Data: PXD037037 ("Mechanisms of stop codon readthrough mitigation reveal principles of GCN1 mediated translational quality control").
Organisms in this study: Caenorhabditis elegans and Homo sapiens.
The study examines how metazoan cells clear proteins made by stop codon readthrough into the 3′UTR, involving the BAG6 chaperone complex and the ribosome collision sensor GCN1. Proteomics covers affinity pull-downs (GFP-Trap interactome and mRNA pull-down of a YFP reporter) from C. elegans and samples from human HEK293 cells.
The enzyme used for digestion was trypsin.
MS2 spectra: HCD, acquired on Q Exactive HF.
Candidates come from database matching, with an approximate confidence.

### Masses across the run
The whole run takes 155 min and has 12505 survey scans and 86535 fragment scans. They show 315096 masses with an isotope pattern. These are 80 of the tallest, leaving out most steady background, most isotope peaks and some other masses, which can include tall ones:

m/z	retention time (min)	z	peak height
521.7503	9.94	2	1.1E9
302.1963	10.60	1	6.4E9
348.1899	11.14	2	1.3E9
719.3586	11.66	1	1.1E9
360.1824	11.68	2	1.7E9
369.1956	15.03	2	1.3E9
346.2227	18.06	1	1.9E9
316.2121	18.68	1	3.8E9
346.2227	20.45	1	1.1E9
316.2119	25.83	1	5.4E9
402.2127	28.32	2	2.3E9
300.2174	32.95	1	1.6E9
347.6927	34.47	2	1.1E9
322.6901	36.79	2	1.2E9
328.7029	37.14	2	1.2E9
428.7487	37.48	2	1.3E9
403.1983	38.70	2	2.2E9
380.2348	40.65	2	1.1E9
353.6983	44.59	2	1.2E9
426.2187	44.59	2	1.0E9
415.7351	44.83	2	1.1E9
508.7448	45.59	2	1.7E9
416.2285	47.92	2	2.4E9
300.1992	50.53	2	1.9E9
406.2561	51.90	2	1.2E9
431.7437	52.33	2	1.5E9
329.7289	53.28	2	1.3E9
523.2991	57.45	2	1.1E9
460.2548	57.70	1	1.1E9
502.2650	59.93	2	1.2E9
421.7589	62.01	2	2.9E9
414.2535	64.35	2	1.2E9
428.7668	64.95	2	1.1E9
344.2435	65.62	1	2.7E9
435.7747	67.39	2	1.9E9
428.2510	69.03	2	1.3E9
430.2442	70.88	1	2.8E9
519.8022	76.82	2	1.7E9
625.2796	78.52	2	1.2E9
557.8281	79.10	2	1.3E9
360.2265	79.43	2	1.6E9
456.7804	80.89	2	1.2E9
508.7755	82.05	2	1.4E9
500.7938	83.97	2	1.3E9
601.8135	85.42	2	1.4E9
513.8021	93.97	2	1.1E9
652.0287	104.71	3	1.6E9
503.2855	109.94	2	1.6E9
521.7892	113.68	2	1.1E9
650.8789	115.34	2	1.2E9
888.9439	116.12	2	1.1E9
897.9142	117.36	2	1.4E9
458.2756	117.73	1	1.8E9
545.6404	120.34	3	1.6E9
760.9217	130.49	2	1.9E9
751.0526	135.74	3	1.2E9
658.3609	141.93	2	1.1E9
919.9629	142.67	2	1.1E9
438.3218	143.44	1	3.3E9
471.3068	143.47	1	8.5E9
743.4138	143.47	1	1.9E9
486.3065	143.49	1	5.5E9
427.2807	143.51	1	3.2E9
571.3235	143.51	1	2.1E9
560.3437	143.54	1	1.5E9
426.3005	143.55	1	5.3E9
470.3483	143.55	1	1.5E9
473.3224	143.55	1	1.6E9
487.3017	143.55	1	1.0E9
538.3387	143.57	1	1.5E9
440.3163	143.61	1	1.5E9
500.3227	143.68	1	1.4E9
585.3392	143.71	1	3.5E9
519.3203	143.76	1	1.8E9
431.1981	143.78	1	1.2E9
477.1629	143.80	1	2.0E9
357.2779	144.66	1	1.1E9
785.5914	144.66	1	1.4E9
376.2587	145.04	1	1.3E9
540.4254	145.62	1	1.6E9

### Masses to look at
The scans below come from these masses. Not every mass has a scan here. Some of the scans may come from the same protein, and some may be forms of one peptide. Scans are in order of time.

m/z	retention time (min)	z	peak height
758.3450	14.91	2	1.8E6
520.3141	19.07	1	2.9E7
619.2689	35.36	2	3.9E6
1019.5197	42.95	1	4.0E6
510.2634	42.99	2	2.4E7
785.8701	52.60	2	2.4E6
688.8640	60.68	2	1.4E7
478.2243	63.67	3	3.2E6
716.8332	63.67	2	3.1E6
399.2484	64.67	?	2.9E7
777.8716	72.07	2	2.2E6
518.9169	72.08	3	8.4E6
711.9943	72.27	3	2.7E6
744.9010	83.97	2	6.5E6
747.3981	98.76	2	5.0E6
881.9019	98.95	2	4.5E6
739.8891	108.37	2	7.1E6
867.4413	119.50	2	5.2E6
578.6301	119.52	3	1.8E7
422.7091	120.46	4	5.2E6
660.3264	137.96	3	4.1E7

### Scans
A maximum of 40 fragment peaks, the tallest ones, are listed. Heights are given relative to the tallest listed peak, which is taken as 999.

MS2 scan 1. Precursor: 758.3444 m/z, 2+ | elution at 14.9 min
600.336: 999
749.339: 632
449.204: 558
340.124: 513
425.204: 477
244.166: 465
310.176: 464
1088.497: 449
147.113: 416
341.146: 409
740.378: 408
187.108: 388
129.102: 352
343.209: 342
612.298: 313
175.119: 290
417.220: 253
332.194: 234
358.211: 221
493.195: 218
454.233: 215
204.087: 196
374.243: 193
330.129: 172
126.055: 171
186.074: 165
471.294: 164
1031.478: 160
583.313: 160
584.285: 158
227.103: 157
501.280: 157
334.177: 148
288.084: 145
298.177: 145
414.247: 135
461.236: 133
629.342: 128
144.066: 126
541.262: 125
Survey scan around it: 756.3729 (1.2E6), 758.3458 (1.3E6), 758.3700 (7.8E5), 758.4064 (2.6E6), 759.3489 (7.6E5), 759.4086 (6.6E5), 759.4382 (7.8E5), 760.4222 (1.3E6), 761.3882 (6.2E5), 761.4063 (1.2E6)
Sequences that fit:
#1 QGGGGAGGSEEQSAPAR [fairly confident, 90%]
Source protein: Eukaryotic translation initiation factor 3 subunit A (egl-45, P34339)
Annotated peaks: 175.119 -> y1; 340.124 -> b5-NH3; 343.209 -> y3; 414.247 -> y4; 501.280 -> y5; 629.342 -> y6; 740.378 -> y7-H2O; 749.339 -> prec-H2O 2+; 1031.478 -> y10; 1088.497 -> y11

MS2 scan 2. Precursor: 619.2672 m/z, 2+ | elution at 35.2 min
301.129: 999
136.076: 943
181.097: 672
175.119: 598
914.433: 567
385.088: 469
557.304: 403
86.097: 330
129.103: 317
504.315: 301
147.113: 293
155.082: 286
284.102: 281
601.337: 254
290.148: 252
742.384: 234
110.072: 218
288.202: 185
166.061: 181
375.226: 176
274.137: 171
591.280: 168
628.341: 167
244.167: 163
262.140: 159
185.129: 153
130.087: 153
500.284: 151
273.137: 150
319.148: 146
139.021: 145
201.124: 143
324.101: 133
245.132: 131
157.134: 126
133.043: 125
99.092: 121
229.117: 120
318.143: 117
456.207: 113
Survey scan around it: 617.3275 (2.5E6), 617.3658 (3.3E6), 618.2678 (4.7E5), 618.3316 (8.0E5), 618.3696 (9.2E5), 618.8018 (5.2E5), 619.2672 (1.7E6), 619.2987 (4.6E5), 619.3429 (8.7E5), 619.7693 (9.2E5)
Sequences that fit:
#1 YC(cam)GDNAGPIDR [confident, 99%]
Source protein: Notch ligand osm-11 (osm-11, O45346)
Annotated peaks: 86.097 -> imm. L/I; 133.043 -> imm. C(cam); 136.076 -> imm. Y; 175.119 -> y1; 290.148 -> y2; 324.101 -> b2; 500.284 -> y4; 557.304 -> y5; 628.341 -> y6; 742.384 -> y7; 914.433 -> y9

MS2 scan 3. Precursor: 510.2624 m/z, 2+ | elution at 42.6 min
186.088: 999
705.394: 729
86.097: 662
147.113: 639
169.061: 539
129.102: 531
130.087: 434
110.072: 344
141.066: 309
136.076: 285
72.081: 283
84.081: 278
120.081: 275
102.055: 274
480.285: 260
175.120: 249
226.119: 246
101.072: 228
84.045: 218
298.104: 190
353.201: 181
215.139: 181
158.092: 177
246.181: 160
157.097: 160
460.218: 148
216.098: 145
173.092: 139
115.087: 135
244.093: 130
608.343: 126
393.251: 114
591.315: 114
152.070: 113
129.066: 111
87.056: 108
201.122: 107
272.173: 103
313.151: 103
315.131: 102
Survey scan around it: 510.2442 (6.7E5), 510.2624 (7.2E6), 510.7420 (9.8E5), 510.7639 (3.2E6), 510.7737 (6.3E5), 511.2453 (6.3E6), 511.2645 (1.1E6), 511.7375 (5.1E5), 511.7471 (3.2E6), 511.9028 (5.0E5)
Sequences that fit:
#1 ANEPQSFVK [confident, 99%]
Source protein: LIN-24 (Twenty-four) Like (lntl-1, H2KYP1)
Annotated peaks: 72.081 -> imm. V; 84.045 -> imm. E-H2O; 84.081 -> imm. K-NH3; 87.056 -> imm. N; 101.072 -> imm. Q; 102.055 -> imm. E; 120.081 -> imm. F; 129.102 -> y1-H2O; 130.087 -> y1-NH3; 147.113 -> y1; 158.092 -> a2; 169.061 -> b2-NH3; 186.088 -> b2; 216.098 -> int QS; 226.119 -> int PQ; 244.093 -> int NE; 246.181 -> y2; 298.104 -> b3-NH3; 313.151 -> int PQS; 315.131 -> b3; 353.201 -> y6 2+; 393.251 -> y3; 460.218 -> int PQSF; 480.285 -> y4; 591.315 -> y5-NH3; 608.343 -> y5; 705.394 -> y6

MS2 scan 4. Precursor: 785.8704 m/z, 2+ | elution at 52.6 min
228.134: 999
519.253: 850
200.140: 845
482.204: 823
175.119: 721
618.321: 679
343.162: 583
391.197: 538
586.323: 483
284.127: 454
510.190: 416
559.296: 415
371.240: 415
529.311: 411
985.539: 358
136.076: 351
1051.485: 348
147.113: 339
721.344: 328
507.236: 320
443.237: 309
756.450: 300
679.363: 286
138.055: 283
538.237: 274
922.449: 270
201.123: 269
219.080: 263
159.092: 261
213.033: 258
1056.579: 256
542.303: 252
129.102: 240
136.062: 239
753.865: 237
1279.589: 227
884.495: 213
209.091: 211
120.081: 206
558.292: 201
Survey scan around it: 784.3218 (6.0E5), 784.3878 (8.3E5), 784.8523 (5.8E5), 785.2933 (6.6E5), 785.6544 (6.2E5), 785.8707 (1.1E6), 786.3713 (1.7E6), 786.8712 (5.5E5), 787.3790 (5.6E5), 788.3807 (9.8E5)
Sequences that fit:
#1 NLDIEDQHVANM(ox)R [fairly confident, 90%]
Source protein: Eukaryotic translation initiation factor 3 subunit A (egl-45, P34339)
Annotated peaks: 175.119 -> y1; 200.140 -> a2; 228.134 -> b2; 343.162 -> b3; 443.237 -> y4-CH4SO; 507.236 -> y4; 542.303 -> y5-CH4SO; 679.363 -> y6-CH4SO; 753.865 -> prec-CH4SO 2+; 922.449 -> y8-CH4SO; 1051.485 -> y9-CH4SO

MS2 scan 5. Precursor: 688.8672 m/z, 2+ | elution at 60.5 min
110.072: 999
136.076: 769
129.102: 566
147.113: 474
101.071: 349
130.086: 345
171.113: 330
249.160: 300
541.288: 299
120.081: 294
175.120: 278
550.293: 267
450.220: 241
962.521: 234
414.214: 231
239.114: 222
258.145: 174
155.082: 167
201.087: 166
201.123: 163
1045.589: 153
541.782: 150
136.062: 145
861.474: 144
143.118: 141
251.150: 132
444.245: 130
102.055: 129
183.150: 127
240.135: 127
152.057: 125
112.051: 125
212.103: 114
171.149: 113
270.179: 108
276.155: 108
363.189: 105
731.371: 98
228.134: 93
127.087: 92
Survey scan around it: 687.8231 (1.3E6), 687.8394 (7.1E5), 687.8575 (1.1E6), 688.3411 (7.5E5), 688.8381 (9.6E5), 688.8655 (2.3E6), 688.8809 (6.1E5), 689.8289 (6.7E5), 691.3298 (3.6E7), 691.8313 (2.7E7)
Sequences that fit: no reliable match

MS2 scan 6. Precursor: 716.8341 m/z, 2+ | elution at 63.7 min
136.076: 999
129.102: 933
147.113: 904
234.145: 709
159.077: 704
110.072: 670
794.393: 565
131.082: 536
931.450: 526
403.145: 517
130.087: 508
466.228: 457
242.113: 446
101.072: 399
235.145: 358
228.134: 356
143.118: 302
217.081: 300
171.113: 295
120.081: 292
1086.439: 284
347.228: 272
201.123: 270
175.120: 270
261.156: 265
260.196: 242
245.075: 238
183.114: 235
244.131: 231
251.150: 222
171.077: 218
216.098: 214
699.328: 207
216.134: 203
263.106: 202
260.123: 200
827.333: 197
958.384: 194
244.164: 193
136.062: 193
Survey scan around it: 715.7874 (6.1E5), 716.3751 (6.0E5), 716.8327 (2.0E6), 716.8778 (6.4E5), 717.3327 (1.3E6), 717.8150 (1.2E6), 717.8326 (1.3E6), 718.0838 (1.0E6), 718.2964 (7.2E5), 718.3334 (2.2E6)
Sequences that fit:
#1 SAEDVHGMMQLSK [confident, 99%]
Source protein: Eukaryotic translation initiation factor 3 subunit A (egl-45, P34339)
Annotated peaks: 101.072 -> imm. Q; 110.072 -> imm. H; 129.102 -> y1-H2O; 130.087 -> y1-NH3; 131.082 -> a2; 147.113 -> y1; 159.077 -> b2; 183.114 -> int LS-H2O; 201.123 -> int LS; 216.134 -> y2-H2O; 217.081 -> int ED-CO; 234.145 -> y2; 245.075 -> int ED; 260.123 -> a3; 347.228 -> y3; 403.145 -> b4; 466.228 -> y8 2+; 794.393 -> y7; 827.333 -> b8; 931.450 -> y8; 958.384 -> b9; 1086.439 -> b10

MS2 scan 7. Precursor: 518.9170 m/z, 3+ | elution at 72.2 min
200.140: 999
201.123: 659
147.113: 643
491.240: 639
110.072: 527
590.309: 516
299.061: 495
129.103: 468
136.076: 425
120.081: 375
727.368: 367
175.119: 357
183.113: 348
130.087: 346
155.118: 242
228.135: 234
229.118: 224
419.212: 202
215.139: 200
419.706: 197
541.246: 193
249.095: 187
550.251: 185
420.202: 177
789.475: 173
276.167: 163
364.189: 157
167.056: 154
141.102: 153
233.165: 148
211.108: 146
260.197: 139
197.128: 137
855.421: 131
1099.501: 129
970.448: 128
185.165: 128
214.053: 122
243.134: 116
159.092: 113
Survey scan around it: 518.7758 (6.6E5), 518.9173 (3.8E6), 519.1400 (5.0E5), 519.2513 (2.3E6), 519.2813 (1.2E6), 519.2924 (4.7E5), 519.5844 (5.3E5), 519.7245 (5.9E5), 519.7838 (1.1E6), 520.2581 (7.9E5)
Relative to scan 4, the neutral mass is about 16.00 Da lighter. Shared peaks include that scan's b2 and y1. Moved by the same mass: scan 4's y4 to 491.240.
Sequences that fit:
#1 NLDIEDQHVANMR [confident, 99%]
Source protein: Eukaryotic translation initiation factor 3 subunit A (egl-45, P34339)
Annotated peaks: 110.072 -> imm. H; 175.119 -> y1; 200.140 -> a2; 201.123 -> int LD-CO; 211.108 -> b2-NH3; 215.139 -> int IE-CO; 228.135 -> b2; 229.118 -> int LD; 243.134 -> int IE; 364.189 -> y6 2+; 419.706 -> y7-NH3 2+; 420.202 -> y3; 491.240 -> y4; 541.246 -> y9-H2O 2+; 550.251 -> y9 2+; 590.309 -> y5; 727.368 -> y6; 855.421 -> y7; 970.448 -> y8; 1099.501 -> y9

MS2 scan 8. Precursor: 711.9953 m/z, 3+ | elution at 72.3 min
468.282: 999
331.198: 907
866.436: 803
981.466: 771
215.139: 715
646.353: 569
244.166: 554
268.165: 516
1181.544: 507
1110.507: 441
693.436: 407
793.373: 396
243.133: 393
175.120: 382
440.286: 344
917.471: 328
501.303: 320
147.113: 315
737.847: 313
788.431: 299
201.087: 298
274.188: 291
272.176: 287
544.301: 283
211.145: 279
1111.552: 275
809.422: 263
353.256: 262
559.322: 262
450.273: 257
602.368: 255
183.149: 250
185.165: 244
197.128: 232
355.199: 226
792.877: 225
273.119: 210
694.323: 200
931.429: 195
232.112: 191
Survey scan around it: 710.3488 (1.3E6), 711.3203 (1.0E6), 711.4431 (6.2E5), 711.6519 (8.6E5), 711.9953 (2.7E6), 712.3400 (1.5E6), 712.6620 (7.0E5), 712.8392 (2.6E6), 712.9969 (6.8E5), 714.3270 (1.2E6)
Sequences that fit:
#1 SGQC(cam)VQSFEGHEADINTVR [confident, 99%]
Source protein: Guanine nucleotide-binding protein subunit beta-2 (gpb-2, Q20636)
Annotated peaks: 175.120 -> y1; 273.119 -> b3; 274.188 -> y2; 602.368 -> y5; 737.847 -> y13 2+; 788.431 -> y7; 792.877 -> y14-H2O 2+; 793.373 -> y14-NH3 2+; 917.471 -> y8; 931.429 -> y16 2+; 1111.552 -> y10
Probably co-isolated: ELAEDGYSGVEVR (2+), giving 243.133 -> b2; 559.322 -> y5; 646.353 -> y6; 809.422 -> y7; 866.436 -> y8; 981.466 -> y9; 1110.507 -> y10; 1181.544 -> y11

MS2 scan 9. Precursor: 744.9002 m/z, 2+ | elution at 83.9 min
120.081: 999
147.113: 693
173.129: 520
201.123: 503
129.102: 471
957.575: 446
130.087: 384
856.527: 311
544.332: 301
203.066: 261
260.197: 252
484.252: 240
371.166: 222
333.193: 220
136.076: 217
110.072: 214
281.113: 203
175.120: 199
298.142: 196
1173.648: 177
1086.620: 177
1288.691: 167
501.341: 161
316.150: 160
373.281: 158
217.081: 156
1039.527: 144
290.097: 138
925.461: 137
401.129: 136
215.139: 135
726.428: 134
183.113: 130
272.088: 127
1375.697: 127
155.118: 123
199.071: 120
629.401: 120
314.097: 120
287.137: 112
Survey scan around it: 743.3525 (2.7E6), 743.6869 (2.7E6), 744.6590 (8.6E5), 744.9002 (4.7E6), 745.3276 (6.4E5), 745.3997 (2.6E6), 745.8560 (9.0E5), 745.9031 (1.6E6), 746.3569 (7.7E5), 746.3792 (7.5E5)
Sequences that fit:
#1 LSDSETINQQLIK [confident, 99%]
Source protein: Intermediate filament protein ifd-2 (ifd-2, Q19782)
Annotated peaks: 129.102 -> y1-H2O; 130.087 -> y1-NH3; 147.113 -> y1; 173.129 -> a2; 183.113 -> b2-H2O; 199.071 -> int SE-H2O; 201.123 -> b2; 203.066 -> int SD; 215.139 -> int TI; 217.081 -> int SE; 260.197 -> y2; 272.088 -> int SDS-H2O; 290.097 -> int SDS; 298.142 -> b3-H2O; 316.150 -> b3; 371.166 -> int NQQ; 373.281 -> y3; 484.252 -> int INQQ; 501.341 -> y4; 629.401 -> y5; 856.527 -> y7; 957.575 -> y8; 1086.620 -> y9; 1173.648 -> y10; 1375.697 -> y12

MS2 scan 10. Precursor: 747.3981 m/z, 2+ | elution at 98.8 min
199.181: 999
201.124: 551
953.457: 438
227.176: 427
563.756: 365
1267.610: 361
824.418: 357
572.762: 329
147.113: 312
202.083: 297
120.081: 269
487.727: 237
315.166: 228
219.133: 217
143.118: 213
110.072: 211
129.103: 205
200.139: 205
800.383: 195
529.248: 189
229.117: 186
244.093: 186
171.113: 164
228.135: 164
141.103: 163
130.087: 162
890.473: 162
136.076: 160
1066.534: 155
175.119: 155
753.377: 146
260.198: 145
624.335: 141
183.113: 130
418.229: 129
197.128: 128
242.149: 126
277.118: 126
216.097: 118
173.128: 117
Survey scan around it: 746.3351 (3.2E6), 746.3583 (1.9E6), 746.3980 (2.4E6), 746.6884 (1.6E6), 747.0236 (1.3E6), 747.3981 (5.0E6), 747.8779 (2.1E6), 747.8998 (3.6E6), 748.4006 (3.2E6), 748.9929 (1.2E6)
Sequences that fit:
#1 ILSNLEAENSYIK [confident, 99%]
Source protein: Intermediate filament protein ifd-2 (ifd-2, Q19782)
Annotated peaks: 129.103 -> y1-H2O; 130.087 -> y1-NH3; 136.076 -> imm. Y; 147.113 -> y1; 199.181 -> a2; 227.176 -> b2; 260.198 -> y2; 315.166 -> int LSN; 624.335 -> y5; 753.377 -> y6; 824.418 -> y7; 953.457 -> y8; 1066.534 -> y9; 1267.610 -> y11

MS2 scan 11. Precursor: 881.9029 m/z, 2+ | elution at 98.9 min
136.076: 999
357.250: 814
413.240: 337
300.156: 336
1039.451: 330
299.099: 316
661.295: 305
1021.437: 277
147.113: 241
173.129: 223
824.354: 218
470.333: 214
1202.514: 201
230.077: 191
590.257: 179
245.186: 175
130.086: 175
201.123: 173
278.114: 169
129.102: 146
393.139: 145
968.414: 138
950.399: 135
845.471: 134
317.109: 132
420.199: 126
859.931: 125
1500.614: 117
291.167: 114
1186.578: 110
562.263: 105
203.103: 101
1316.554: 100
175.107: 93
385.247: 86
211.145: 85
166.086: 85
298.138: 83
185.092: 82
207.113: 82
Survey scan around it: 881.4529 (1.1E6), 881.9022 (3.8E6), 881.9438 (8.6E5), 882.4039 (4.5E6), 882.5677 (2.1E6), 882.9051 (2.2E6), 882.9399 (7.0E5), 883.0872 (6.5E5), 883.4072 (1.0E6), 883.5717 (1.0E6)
Sequences that fit:
#1 TTSYHAYGSAYNDSLL [confident, 99%]
Source protein: Intermediate filament protein ifd-2 (ifd-2, Q19782)
Annotated peaks: 136.076 -> imm. Y; 173.129 -> int SL-CO; 175.107 -> a2; 185.092 -> b2-H2O; 201.123 -> int SL; 203.103 -> b2; 230.077 -> int ND; 245.186 -> y2; 278.114 -> int YN; 299.099 -> int NDS-H2O; 317.109 -> int NDS; 393.139 -> int YND; 562.263 -> a5; 590.257 -> b5; 661.295 -> b6; 824.354 -> b7; 950.399 -> b9-H2O; 968.414 -> b9; 1021.437 -> b10-H2O; 1039.451 -> b10; 1202.514 -> b11; 1316.554 -> b12; 1500.614 -> b14-H2O

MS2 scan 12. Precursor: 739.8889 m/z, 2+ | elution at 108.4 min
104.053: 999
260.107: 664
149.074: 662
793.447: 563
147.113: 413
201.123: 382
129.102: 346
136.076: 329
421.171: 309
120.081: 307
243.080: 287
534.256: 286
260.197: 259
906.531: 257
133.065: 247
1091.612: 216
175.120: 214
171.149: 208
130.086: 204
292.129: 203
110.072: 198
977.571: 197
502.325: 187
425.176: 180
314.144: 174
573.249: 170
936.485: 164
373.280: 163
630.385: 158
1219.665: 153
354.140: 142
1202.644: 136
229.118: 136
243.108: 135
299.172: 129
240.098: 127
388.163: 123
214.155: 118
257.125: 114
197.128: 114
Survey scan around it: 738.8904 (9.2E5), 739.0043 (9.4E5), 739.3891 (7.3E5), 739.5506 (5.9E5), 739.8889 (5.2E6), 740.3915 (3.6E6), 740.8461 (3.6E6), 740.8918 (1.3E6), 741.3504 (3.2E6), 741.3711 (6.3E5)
Sequences that fit:
#1 MQQNAIYQEIIK [confident, 99%]
Source protein: Eukaryotic translation initiation factor 3 subunit A (egl-45, P34339)
Annotated peaks: 104.053 -> imm. M; 129.102 -> y1-H2O; 130.086 -> y1-NH3; 136.076 -> imm. Y; 147.113 -> y1; 243.080 -> b2-NH3; 243.108 -> int QN; 257.125 -> int QQ; 260.107 -> b2; 260.197 -> y2; 292.129 -> int YQ; 299.172 -> int NAI; 314.144 -> int QNA; 373.280 -> y3; 388.163 -> b3; 421.171 -> int YQE; 502.325 -> y4; 534.256 -> int IYQE; 573.249 -> b5; 630.385 -> y5; 793.447 -> y6; 906.531 -> y7; 977.571 -> y8; 1091.612 -> y9; 1202.644 -> y10-NH3; 1219.665 -> y10

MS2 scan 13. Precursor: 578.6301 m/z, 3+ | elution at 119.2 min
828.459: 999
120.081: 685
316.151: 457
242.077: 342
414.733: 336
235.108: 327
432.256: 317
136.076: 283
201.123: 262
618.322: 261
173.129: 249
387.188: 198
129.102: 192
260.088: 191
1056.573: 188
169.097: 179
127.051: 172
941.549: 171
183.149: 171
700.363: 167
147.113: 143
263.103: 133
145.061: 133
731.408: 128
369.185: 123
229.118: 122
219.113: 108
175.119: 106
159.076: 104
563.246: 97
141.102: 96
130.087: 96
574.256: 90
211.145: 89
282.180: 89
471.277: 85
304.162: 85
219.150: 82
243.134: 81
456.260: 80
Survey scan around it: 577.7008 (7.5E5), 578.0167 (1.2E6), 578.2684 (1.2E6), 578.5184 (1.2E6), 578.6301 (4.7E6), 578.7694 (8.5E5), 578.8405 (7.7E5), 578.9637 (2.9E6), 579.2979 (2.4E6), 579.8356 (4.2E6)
Sequences that fit:
#1 GSDFASLDLPIADERK [confident, 99%]
Source protein: Notch ligand osm-11 (osm-11, O45346)
Annotated peaks: 120.081 -> imm. F; 127.051 -> b2-H2O; 129.102 -> y1-H2O; 130.087 -> y1-NH3; 145.061 -> b2; 147.113 -> y1; 159.076 -> int AS; 173.129 -> int SL-CO; 183.149 -> int LP-CO; 201.123 -> int SL; 211.145 -> int LP; 219.113 -> int FA; 229.118 -> int LD; 235.108 -> int DF-CO; 242.077 -> b3-H2O; 260.088 -> b3; 263.103 -> int DF; 282.180 -> int PIA; 316.151 -> int SLD; 387.188 -> int ASLD; 414.733 -> y7 2+; 432.256 -> y3; 471.277 -> y8 2+; 618.322 -> y5; 731.408 -> y6; 828.459 -> y7; 941.549 -> y8; 1056.573 -> y9

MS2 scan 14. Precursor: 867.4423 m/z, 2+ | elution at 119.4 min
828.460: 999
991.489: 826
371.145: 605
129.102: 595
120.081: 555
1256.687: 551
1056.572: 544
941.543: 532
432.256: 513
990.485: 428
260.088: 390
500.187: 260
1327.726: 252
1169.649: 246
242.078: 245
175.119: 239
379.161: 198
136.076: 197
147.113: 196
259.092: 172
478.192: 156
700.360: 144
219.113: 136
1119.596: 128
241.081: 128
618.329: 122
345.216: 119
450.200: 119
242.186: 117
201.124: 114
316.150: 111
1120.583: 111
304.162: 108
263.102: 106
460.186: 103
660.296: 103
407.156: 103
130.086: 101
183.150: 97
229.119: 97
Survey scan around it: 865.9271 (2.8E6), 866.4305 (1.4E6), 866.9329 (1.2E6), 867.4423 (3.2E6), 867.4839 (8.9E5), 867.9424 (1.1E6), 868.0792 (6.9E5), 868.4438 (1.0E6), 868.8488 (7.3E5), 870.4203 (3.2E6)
The same neutral mass as scan 13, in a different charge state and at about the same time. The peaks in common include that scan's b3, y1, y3, y7, y8 and y9.
Sequences that fit:
#1 GSDFASLDLPIADERK [confident, 99%]
Source protein: Notch ligand osm-11 (osm-11, O45346)
Annotated peaks: 120.081 -> imm. F; 129.102 -> y1-H2O; 130.086 -> y1-NH3; 147.113 -> y1; 201.124 -> int SL; 219.113 -> int FA; 229.119 -> int LD; 242.078 -> b3-H2O; 260.088 -> b3; 263.102 -> int DF; 316.150 -> int SLD; 379.161 -> a4; 407.156 -> b4; 432.256 -> y3; 450.200 -> a5; 460.186 -> b5-H2O; 478.192 -> b5; 660.296 -> b7-H2O; 828.460 -> y7; 941.543 -> y8; 1056.572 -> y9; 1169.649 -> y10; 1256.687 -> y11; 1327.726 -> y12

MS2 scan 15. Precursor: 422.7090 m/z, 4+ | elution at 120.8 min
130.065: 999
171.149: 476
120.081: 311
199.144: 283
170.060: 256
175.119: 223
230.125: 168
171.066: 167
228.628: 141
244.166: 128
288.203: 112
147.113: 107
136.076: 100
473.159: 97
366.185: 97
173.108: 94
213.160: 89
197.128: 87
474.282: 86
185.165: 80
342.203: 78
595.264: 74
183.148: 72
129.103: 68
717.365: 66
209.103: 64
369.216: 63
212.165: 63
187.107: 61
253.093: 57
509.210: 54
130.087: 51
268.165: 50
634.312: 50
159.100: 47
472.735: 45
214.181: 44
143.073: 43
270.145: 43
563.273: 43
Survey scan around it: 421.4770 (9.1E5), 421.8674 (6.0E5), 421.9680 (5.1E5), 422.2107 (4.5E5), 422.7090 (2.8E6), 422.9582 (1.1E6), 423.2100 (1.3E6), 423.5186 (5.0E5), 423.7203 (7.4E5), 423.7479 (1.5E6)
Sequences that fit: no peptide assigned

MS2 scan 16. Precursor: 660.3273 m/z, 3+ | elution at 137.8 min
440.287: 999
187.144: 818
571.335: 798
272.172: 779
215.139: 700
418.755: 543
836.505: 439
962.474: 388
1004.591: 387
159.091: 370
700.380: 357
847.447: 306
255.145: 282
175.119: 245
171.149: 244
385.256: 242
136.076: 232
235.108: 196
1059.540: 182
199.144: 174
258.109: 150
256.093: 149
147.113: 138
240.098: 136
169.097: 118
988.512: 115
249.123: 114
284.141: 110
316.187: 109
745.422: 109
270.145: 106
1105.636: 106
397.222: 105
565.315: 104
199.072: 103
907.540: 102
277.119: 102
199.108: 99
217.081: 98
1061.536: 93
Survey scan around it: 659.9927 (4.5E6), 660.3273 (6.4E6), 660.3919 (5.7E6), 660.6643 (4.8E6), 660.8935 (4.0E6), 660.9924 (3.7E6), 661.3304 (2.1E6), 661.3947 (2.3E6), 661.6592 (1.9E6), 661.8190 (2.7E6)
Sequences that fit:
#1 VVEQGTSSEVDFEWIPR selected as M+1 [fairly confident, 90%]
Source protein: Translocon-associated protein subunit alpha (trap-1, Q95XT5)
Annotated peaks: 159.091 -> imm. W; 171.149 -> a2; 175.119 -> y1; 199.144 -> b2; 255.145 -> y2-NH3; 272.172 -> y2; 385.256 -> y3; 397.222 -> int WIP; 571.335 -> y4; 700.380 -> y5; 847.447 -> y6; 962.474 -> y7; 1061.536 -> y8
Probably co-isolated: TLTPAPWLPPVK (2+), giving 147.113 -> y1; 215.139 -> b2; 316.187 -> b3; 440.287 -> y4; 836.505 -> y7; 907.540 -> y8; 1004.591 -> y9; 1105.636 -> y10

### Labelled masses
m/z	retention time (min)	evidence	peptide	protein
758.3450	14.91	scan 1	QGGGGAGGSEEQSAPAR	egl-45
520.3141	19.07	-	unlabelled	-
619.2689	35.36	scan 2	YC(cam)GDNAGPIDR	osm-11
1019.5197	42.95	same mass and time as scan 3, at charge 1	ANEPQSFVK	lntl-1
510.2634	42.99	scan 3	ANEPQSFVK	lntl-1
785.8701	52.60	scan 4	NLDIEDQHVANM(ox)R	egl-45
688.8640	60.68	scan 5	unlabelled	-
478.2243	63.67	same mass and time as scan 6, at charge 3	SAEDVHGMMQLSK	egl-45
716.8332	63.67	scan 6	SAEDVHGMMQLSK	egl-45
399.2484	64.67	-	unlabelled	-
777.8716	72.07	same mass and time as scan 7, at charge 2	NLDIEDQHVANMR	egl-45
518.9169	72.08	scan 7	NLDIEDQHVANMR	egl-45
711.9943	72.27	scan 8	SGQC(cam)VQSFEGHEADINTVR	gpb-2
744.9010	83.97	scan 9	LSDSETINQQLIK	ifd-2
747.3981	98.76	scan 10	ILSNLEAENSYIK	ifd-2
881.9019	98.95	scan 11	TTSYHAYGSAYNDSLL	ifd-2
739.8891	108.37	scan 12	MQQNAIYQEIIK	egl-45
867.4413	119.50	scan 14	GSDFASLDLPIADERK	osm-11
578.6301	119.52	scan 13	GSDFASLDLPIADERK	osm-11
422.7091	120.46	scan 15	unlabelled	-
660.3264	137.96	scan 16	VVEQGTSSEVDFEWIPR selected as M+1	trap-1

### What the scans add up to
- Scans 1, 4, 6, 7 and 12: 4 peptides of Eukaryotic translation initiation factor 3 subunit A (egl-45, P34339). These scans cover residues 257-269, 351-363, 654-665 and 1007-1023 of its 1076 residues.
- Scans 2, 13 and 14: 2 peptides of Notch ligand osm-11 (osm-11, O45346). These scans cover residues 44-54 and 97-112 of its 189 residues.
- Scans 9, 10 and 11: 3 peptides of Intermediate filament protein ifd-2 (ifd-2, Q19782). These scans cover residues 164-176, 324-336 and 428-443 of its 443 residues.